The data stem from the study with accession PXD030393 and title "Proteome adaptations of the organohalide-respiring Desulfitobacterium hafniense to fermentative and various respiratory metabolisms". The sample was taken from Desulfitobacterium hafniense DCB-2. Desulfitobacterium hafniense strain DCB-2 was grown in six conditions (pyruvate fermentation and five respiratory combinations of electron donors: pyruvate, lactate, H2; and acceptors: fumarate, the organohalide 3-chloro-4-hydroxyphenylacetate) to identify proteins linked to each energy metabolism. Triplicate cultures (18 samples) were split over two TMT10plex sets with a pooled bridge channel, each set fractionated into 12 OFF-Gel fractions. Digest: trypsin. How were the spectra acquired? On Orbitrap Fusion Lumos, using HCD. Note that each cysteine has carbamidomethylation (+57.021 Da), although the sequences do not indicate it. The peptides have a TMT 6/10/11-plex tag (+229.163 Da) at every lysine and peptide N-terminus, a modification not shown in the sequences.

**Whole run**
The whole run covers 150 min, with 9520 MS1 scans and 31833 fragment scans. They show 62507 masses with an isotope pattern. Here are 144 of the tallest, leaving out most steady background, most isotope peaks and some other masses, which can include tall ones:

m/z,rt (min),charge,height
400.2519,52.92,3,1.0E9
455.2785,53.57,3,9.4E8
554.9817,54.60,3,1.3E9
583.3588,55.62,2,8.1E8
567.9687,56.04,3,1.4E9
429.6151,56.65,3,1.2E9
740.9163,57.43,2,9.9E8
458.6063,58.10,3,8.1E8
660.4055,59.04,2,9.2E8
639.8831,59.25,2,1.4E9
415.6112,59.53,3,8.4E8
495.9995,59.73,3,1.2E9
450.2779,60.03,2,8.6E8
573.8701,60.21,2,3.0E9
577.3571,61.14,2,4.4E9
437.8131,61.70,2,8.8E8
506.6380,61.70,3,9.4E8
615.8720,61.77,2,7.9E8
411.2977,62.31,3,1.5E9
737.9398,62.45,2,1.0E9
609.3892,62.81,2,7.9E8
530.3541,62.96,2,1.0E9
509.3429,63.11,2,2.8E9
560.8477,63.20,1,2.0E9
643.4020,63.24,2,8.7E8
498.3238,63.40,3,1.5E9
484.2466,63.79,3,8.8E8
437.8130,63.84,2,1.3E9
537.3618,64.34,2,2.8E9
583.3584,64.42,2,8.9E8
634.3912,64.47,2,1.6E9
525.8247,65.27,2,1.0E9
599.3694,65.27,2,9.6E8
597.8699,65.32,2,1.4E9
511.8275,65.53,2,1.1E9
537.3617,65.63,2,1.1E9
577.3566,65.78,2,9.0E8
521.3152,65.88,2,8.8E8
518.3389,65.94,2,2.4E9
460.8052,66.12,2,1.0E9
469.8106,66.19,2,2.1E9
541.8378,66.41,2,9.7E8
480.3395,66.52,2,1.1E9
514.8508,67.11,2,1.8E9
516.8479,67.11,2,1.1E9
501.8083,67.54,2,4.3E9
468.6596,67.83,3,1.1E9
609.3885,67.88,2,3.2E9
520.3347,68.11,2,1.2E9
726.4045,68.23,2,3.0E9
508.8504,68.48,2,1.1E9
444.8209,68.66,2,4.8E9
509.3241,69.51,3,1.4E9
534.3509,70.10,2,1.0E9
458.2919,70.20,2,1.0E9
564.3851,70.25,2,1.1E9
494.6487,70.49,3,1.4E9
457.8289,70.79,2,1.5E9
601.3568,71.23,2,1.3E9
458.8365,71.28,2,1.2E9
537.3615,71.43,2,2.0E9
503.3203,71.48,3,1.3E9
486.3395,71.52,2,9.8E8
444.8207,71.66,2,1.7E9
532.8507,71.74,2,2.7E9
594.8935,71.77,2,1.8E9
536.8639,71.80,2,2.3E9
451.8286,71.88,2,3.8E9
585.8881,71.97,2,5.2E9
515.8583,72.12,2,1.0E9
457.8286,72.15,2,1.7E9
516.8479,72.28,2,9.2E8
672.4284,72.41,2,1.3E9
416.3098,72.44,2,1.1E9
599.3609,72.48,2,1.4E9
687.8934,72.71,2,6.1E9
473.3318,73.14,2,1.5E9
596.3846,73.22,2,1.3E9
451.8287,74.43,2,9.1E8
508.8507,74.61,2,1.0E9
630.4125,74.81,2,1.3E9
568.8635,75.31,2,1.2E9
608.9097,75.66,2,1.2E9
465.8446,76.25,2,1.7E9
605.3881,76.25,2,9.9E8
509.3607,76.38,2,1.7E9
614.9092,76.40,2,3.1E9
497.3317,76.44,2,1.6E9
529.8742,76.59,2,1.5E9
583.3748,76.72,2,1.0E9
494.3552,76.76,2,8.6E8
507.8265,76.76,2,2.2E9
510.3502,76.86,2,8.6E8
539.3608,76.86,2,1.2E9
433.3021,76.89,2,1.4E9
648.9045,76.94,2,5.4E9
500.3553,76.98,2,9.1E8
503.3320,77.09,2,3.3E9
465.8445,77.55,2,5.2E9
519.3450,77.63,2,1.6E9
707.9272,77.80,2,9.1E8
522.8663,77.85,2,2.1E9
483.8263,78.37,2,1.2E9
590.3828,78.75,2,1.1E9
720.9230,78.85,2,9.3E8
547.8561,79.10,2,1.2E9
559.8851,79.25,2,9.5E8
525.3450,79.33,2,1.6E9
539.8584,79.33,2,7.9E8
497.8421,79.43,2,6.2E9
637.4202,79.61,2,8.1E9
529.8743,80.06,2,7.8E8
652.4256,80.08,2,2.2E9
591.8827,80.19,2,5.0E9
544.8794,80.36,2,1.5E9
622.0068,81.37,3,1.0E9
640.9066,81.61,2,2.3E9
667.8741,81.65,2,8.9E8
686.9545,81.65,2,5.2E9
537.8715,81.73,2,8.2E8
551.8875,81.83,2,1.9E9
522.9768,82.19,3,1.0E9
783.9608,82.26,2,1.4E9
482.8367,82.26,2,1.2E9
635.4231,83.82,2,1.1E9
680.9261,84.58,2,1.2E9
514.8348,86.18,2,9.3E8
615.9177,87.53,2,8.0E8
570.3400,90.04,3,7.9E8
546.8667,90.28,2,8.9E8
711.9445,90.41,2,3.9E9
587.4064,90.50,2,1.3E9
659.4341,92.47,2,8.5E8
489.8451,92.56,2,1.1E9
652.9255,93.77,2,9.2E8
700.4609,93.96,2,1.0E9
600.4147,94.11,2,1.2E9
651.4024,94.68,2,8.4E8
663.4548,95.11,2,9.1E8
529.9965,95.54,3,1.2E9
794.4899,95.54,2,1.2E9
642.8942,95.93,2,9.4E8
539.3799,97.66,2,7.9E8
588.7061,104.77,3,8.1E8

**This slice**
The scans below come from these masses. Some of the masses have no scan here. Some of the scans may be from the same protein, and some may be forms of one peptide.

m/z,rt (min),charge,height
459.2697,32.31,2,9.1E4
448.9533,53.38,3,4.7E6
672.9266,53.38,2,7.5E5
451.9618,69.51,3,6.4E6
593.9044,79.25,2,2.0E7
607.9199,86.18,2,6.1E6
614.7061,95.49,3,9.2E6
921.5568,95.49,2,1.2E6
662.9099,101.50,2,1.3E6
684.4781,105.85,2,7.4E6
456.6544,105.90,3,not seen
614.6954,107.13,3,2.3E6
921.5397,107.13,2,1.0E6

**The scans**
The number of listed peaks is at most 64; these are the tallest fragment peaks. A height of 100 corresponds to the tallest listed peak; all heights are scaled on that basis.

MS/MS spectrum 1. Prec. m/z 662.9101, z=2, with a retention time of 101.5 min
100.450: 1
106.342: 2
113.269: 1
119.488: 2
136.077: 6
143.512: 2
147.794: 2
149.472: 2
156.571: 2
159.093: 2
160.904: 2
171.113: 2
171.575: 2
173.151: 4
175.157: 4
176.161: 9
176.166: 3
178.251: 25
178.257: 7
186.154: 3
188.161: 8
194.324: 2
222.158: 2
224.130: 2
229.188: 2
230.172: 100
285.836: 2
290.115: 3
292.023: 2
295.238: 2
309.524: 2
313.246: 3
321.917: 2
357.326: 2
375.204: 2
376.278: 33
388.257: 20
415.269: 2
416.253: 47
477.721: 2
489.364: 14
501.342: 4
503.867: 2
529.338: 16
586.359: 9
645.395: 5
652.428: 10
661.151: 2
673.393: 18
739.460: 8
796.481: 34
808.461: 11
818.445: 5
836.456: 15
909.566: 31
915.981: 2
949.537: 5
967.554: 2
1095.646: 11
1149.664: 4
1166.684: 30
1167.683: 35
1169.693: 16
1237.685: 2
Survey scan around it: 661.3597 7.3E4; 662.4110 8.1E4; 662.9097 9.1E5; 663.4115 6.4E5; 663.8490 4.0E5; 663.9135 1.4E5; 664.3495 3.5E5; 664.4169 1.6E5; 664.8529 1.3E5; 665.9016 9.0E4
Ion assignments: y1 376.278; y2 489.364; y3 652.428; y4 739.460; y5 796.481; y6 909.566; b1 416.253; b2 529.338; b3 586.359; b4 673.393; b5 836.456; b6 949.537; b5-18 818.445; a1 388.257; a2 501.342; a4 645.395; a5 808.461; int LG 171.113; imm(Y) 136.077; imm(W) 159.093; cleaved tag 230.172
Sequences that fit:
  WLGSYLK (confidence 99%)
From: Uncharacterized protein (Dhaf_2936, B8FYN6)

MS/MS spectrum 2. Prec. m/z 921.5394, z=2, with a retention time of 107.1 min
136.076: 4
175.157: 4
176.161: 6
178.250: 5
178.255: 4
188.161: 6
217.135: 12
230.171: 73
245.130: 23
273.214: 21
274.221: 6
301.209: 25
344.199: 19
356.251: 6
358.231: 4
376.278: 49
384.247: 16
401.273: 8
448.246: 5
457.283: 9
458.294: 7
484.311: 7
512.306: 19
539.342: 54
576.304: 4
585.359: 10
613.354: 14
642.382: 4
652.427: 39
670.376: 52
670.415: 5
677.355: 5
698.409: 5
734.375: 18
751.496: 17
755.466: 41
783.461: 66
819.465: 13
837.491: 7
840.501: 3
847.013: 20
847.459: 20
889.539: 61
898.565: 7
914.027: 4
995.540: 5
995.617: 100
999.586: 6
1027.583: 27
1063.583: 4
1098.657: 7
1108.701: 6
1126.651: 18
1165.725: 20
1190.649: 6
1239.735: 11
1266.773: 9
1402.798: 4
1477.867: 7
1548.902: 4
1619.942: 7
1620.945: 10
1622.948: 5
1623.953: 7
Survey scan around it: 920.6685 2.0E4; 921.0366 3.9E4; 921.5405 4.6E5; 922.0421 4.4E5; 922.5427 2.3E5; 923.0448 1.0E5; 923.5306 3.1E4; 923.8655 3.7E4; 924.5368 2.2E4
Ion assignments: y1 376.278; y2 539.342; y3 652.427; y4 751.496; y5 898.565; y6 995.617; y7 1108.701; y8 1165.725; y9 1266.773; b1 301.209; b2 448.246; b3 576.304; b4 677.355; b5 734.375; b6 847.459; b9 1190.649; y11-64 1477.867; b2-64 384.247; b3-64 512.306; b4-64 613.354; b5-64 670.376; b6-64 783.461; b8-64 1027.583; b9-64 1126.651; b10-64 1239.735; b11-64 1402.798; a1 273.214; a6 819.465; precursor-64^2+ 889.539; int PFV 344.199; int LPFV 457.283; imm(Y) 136.076; cleaved tag 230.171
Sequences that fit:
  AM(+15.99)QTGLPFVLYK (confidence 99%)
From: Riboflavin biosynthesis protein RibD (Dhaf_2808, B8FXB3)

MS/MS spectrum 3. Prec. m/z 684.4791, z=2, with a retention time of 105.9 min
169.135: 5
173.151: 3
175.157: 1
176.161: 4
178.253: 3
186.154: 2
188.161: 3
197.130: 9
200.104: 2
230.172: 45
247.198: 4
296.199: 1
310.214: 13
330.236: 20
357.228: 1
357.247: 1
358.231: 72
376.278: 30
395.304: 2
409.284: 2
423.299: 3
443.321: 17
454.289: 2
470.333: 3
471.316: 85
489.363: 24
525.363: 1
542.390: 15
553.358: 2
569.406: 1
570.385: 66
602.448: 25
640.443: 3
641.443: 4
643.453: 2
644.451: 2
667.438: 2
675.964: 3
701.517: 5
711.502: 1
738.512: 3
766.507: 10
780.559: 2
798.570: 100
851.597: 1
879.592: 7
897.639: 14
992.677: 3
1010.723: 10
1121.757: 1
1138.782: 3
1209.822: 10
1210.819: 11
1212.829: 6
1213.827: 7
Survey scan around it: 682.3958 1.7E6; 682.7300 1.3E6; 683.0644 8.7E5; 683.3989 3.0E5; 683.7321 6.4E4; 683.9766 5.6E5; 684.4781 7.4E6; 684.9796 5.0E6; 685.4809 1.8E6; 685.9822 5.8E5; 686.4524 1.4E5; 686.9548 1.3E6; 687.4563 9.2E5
Ion assignments: y1 376.278; y2 489.363; y3 602.448; y4 701.517; y5 798.570; y6 897.639; y7 1010.723; b1 358.231; b2 471.316; b3 570.385; b4 667.438; b5 766.507; b6 879.592; b7 992.677; b2-17 454.289; b3-17 553.358; a1 330.236; a2 443.321; a3 542.390; a5 738.512; a6 851.597; precursor-17^2+ 675.964; int VP-28 169.135; int VP 197.130; int VPV 296.199; int LVP 310.214; int LVPV 409.284; int PVLL 423.299; cleaved tag 230.172
Sequences that fit:
  QLVPVLLK (confidence 99%)
From: HI0933 family protein (Dhaf_4030, B8FT24)

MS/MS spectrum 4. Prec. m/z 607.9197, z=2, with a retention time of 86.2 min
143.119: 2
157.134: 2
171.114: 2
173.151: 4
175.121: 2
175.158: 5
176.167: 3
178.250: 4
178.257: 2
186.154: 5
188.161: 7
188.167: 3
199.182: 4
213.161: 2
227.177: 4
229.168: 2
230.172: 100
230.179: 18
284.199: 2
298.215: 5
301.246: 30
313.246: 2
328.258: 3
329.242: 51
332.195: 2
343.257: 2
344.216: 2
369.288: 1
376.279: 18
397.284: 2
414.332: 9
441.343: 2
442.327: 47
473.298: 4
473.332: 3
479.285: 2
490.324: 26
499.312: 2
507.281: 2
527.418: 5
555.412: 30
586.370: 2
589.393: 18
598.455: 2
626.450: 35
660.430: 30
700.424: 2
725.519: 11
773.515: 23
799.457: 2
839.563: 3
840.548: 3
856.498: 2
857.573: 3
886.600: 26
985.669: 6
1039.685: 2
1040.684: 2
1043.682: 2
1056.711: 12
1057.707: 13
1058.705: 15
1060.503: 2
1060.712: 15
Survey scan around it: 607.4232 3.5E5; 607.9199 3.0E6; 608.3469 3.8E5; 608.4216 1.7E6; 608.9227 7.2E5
Ion assignments: y1 376.279; y2 490.324; y3 589.393; y4 660.430; y5 773.515; y6 886.600; b1 329.242; b2 442.327; b3 555.412; b4 626.450; b5 725.519; b6 839.563; y2-17 473.298; a1 301.246; a2 414.332; a3 527.418; a4 598.455; int AV-28 143.119; int AV 171.114; int II-28 199.182; int II 227.177; int IAV 284.199; int IIA 298.215; int IIAV 397.284; cleaved tag 230.172
Sequences that fit:
  VIIAVNK (confidence 99%)
From: Electron transfer flavoprotein alpha/beta-subunit (Dhaf_2861, B8FXG5)

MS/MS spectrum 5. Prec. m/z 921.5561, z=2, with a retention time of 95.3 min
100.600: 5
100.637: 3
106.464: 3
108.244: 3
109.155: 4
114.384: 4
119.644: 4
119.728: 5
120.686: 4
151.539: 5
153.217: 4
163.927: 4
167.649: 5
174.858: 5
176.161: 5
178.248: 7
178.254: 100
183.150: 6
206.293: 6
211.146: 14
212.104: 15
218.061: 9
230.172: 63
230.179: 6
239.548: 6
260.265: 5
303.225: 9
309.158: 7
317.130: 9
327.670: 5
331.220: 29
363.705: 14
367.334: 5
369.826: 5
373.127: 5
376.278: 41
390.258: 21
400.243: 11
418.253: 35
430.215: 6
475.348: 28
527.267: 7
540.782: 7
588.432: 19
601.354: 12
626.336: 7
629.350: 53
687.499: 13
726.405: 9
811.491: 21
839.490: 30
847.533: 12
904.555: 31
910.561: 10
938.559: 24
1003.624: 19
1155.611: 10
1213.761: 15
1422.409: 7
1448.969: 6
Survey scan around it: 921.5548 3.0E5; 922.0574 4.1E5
Ion assignments: y1 376.278; y2 475.348; y3 588.432; y4 687.499; y5 847.533; y6 904.555; y7 1003.624; y9 1213.761; b1 331.220; b2 418.253; b4 629.350; b5 726.405; b6 839.490; b7 938.559; b9 1155.611; b2-18 400.243; a1 303.225; a2 390.258; a4 601.354; a6 811.491; a7 910.561; int PL-28 183.150; int PL 211.146; int PN 212.104; int GC 218.061; int PNP 309.158; int VGC 317.130; int LVGC 430.215; int PLVGC 527.267; int PLVGCV 626.336; cleaved tag 230.172
Sequences that fit:
  TSPNPLVGCVIVK (confidence 99%)
From: Riboflavin biosynthesis protein RibD (Dhaf_2808, B8FXB3)

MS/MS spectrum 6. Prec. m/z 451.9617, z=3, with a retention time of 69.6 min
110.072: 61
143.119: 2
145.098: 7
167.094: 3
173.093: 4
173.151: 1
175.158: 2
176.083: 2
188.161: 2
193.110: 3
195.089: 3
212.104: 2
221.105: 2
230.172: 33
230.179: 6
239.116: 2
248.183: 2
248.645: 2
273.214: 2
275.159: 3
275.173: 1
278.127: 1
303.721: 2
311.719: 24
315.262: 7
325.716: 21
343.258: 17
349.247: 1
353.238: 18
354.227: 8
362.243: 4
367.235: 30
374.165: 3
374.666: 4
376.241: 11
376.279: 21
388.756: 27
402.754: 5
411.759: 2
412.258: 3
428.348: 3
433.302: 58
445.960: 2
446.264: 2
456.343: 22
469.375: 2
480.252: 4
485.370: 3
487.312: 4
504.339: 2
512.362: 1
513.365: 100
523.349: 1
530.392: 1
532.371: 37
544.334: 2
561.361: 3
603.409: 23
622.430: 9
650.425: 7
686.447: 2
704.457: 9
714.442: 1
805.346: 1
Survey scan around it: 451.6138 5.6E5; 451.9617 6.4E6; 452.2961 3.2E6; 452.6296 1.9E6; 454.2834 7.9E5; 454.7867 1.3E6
Ion assignments: y1 376.279; y2 433.302; y3 532.371; y4 603.409; y5 704.457; b1 343.258; b2 456.343; b3 513.365; b4 650.425; b4^2+ 325.716; b5^2+ 376.241; b6^2+ 411.759; y5-18 686.447; y6-18^2+ 412.258; b5-18^2+ 367.235; b6-18^2+ 402.754; a1 315.262; a2 428.348; a3 485.370; a4 622.430; precursor-18^3+ 445.960; int TA-28 145.098; int GH-28 167.094; int TA 173.093; int GH 195.089; int HT-18 221.105; int HT 239.116; imm(H) 110.072; cleaved tag 230.172
Sequences that fit:
  LLGHTAVGK (confidence 99%)
From: Electron transfer flavoprotein alpha/beta-subunit (Dhaf_2861, B8FXG5)

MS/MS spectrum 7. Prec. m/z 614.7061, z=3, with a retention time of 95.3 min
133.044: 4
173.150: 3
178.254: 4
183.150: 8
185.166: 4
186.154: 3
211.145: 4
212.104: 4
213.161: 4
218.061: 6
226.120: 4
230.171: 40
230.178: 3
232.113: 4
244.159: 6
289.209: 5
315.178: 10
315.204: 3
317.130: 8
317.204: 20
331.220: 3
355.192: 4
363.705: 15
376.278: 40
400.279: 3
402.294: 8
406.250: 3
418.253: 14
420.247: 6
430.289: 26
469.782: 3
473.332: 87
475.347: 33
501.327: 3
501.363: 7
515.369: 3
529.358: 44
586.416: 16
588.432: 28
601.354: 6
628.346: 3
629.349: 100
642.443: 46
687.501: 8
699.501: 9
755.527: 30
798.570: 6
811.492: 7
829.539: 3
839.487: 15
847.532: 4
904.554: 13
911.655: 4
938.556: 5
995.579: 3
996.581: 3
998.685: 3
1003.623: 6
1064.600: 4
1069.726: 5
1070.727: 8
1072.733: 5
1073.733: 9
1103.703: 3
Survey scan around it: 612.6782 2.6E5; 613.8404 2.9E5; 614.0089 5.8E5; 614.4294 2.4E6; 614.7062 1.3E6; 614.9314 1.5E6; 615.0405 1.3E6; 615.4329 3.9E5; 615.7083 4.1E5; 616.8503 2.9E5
Same neutral mass as scan 5, in a different charge state and at about the same time. The peaks in common include that scan's b7, y1, y2, y3, y4, y5, y6 and y7.
Ion assignments: y1 376.278; y2 475.347; y3 588.432; y4 687.501; y5 847.532; y6 904.554; y7 1003.623; b1 331.220; b2 418.253; b4 629.349; b6 839.487; b7 938.556; b8 995.579; a4 601.354; a6 811.492; int VGC 317.130; imm(C(cam)) 133.044; cleaved tag 230.171; b8 M+1 996.581
Sequences that fit:
  TSPNPLVGCVIVK (confidence 99%)
From: Riboflavin biosynthesis protein RibD (Dhaf_2808, B8FXB3)

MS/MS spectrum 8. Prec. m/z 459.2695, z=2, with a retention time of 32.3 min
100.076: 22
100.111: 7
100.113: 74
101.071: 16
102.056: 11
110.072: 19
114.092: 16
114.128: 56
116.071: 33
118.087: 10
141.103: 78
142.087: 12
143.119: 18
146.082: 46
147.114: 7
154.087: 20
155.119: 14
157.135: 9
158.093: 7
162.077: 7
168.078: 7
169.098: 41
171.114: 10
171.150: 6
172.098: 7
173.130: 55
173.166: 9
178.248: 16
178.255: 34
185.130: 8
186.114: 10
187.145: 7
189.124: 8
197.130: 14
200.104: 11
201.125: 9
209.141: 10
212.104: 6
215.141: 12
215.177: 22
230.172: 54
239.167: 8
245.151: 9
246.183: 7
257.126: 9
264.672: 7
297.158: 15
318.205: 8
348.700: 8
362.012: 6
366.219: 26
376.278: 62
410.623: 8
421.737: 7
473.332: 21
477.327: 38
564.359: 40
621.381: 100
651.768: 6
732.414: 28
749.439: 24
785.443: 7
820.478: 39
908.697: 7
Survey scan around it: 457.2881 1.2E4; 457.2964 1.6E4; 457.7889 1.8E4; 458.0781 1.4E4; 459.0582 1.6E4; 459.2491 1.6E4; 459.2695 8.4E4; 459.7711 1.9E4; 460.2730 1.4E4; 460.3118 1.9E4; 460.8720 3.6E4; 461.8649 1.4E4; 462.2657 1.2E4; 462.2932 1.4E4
Ion assignments: -
Sequences that fit: no confident match

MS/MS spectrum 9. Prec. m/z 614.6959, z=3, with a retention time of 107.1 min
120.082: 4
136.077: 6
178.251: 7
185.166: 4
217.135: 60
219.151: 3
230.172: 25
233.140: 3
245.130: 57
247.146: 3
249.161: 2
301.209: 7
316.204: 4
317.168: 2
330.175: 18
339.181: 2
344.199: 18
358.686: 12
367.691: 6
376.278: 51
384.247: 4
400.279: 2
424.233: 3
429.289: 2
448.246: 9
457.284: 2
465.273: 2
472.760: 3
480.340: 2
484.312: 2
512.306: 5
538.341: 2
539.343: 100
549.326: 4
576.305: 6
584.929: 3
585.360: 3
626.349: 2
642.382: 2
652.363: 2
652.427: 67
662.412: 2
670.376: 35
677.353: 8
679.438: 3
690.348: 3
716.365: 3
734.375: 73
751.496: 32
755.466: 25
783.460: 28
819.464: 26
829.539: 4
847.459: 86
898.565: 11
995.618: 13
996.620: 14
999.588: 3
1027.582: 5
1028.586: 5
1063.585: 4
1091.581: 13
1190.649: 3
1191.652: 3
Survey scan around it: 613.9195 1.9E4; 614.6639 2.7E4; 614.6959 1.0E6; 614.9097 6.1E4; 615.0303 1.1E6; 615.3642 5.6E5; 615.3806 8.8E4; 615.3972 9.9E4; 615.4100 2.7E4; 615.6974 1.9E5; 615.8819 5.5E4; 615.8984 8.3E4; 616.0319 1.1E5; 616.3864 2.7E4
The same neutral mass as scan 2, in a different charge state and at about the same time. The peaks in common include that scan's b6, b9, y1, y2, y3, y4, y5 and y6.
Ion assignments: y1 376.278; y2 539.343; y3 652.427; y4 751.496; y5 898.565; y6 995.618; b1 301.209; b2 448.246; b3 576.305; b4 677.353; b5 734.375; b6 847.459; b8 1091.581; b9 1190.649; b2-64 384.247; b3-64 512.306; b5-64 670.376; b5-18 716.365; b6-64 783.460; b8-64 1027.582; a6 819.464; a8 1063.585; int PF-28 217.135; int FV-28 219.151; int PF 245.130; int FV 247.146; int PFV 344.199; int LPFV 457.284; imm(F) 120.082; imm(Y) 136.077; cleaved tag 230.172; y6 M+1 996.620; b8-64 M+1 1028.586; b9 M+1 1191.652
Sequences that fit:
  AM(+15.99)QTGLPFVLYK (confidence 99%)
From: Riboflavin biosynthesis protein RibD (Dhaf_2808, B8FXB3)

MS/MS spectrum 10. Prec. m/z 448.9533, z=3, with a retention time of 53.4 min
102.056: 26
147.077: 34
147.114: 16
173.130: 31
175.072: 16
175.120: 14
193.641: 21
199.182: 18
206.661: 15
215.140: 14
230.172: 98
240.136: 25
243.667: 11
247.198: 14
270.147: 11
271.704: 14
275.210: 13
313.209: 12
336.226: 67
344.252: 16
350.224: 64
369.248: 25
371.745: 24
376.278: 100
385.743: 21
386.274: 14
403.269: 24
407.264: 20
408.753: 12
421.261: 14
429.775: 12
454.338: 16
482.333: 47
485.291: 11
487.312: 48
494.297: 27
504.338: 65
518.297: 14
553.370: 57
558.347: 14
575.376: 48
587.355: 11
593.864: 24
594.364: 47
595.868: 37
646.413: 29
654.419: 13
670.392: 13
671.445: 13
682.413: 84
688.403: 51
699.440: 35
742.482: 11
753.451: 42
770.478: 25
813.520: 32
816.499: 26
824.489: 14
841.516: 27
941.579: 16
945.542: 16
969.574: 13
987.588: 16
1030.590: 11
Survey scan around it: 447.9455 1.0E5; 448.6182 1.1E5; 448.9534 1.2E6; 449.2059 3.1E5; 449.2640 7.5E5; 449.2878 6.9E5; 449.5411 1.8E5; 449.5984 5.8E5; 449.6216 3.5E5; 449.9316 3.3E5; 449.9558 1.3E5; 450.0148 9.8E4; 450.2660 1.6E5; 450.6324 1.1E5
Ion assignments: y1 376.278; y2 504.338; y3 575.376; y4 646.413; b1 386.274; b1^2+ 193.641; b4 699.440; b4^2+ 350.224; b5 770.478; b5^2+ 385.743; b6 841.516; b6^2+ 421.261; b7 969.574; b7^2+ 485.291; y2-17 487.312; y3-17 558.347; b2-17 482.333; b3-17 553.370; b4-17 682.413; b5-17 753.451; b6-17 824.489; a4 671.445; a5 742.482; a6 813.520; a7 941.579; imm(E) 102.056; cleaved tag 230.172
Sequences that fit:
  RIAEAAQK (confidence 99%)
From: Exonuclease RNase T and DNA polymerase III (Dhaf_2950, B8FYQ0)

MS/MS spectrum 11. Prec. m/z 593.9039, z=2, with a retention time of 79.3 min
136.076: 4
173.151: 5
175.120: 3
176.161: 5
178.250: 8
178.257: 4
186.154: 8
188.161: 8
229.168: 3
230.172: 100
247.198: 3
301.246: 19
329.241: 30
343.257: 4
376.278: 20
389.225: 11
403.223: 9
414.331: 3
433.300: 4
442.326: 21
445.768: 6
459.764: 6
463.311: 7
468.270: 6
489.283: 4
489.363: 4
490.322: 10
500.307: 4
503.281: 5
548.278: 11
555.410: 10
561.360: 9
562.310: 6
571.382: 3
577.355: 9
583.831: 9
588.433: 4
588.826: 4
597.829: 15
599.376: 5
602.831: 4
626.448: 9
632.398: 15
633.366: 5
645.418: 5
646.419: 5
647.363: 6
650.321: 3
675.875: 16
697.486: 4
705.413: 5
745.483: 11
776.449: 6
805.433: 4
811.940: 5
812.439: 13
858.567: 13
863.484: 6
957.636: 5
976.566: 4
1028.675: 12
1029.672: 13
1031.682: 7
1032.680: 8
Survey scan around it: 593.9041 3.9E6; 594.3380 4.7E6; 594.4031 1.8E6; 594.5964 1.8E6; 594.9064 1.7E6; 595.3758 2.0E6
Ion assignments: y1 376.278; y2 433.300; y3 490.322; y4 561.360; y5 632.398; y6 745.483; y7 858.567; b1 329.241; b2 442.326; b3 555.410; b4 626.448; b5 697.486; a1 301.246; a2 414.331; cleaved tag 230.172
Sequences that fit:
  VILAAGGK (confidence 99%)
From: HI0933 family protein (Dhaf_4030, B8FT24)

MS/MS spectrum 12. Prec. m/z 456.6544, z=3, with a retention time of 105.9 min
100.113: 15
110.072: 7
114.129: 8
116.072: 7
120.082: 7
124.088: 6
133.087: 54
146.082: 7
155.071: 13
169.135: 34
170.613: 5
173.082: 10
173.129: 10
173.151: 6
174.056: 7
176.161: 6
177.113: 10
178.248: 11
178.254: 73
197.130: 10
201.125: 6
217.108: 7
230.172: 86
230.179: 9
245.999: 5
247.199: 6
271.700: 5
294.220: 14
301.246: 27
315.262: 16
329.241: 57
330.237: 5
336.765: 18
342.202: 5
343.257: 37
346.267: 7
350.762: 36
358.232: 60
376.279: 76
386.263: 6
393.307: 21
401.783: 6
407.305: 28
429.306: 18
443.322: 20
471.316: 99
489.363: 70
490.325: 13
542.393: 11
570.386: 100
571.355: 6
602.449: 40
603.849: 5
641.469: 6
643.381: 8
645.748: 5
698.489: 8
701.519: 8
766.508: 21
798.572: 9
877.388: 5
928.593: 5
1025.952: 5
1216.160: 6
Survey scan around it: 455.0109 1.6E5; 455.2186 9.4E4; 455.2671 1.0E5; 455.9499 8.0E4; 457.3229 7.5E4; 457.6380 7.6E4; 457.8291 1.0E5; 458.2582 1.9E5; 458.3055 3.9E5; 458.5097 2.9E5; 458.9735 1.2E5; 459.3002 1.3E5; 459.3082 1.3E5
The same neutral mass as scan 3, in a different charge state and at about the same time. The peaks in common include that scan's b2, b3, b5, y1, y2, y3, y4 and y5.
Ion assignments: y1 376.279; y2 489.363; y3 602.449; y4 701.519; y5 798.572; b1 358.232; b2 471.316; b3 570.386; b5 766.508; a1 330.237; a2 443.322; a3 542.393; cleaved tag 230.172
Sequences that fit:
  QLVPVLLK (confidence 99%)
From: HI0933 family protein (Dhaf_4030, B8FT24)

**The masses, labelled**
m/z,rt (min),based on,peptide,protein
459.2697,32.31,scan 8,unknown,-
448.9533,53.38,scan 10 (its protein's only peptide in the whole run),RIAEAAQK,Exonuclease RNase T and DNA polymerase III (B8FYQ0) (rests on one peptide)
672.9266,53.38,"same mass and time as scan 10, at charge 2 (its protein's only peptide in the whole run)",RIAEAAQK,Exonuclease RNase T and DNA polymerase III (B8FYQ0) (rests on one peptide)
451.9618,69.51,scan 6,LLGHTAVGK,Electron transfer flavoprotein alpha/beta-subunit (B8FXG5)
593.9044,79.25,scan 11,VILAAGGK,HI0933 family protein (B8FT24)
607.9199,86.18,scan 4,VIIAVNK,Electron transfer flavoprotein alpha/beta-subunit (B8FXG5)
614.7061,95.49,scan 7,TSPNPLVGCVIVK,Riboflavin biosynthesis protein RibD (B8FXB3)
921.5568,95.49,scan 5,TSPNPLVGCVIVK,Riboflavin biosynthesis protein RibD (B8FXB3)
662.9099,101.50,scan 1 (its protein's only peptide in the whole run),WLGSYLK,Uncharacterized protein (B8FYN6) (rests on one peptide)
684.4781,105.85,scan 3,QLVPVLLK,HI0933 family protein (B8FT24)
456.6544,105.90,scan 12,QLVPVLLK,HI0933 family protein (B8FT24)
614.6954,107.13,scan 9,AM(+15.99)QTGLPFVLYK,Riboflavin biosynthesis protein RibD (B8FXB3)
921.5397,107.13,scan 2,AM(+15.99)QTGLPFVLYK,Riboflavin biosynthesis protein RibD (B8FXB3)

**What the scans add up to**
- Scans 2, 5, 7 and 9: 2 peptides of Riboflavin biosynthesis protein RibD (Dhaf_2808, B8FXB3). These scans cover residues 22-34 and 142-153 of its 365 residues.
- Scans 3, 11 and 12: 2 peptides of HI0933 family protein (Dhaf_4030, B8FT24). These scans cover residues 160-167 and 305-312 of its 414 residues.
- Scans 4 and 6: 2 peptides of Electron transfer flavoprotein alpha/beta-subunit (Dhaf_2861, B8FXG5). These scans cover residues 95-103 and 288-294 of its 329 residues.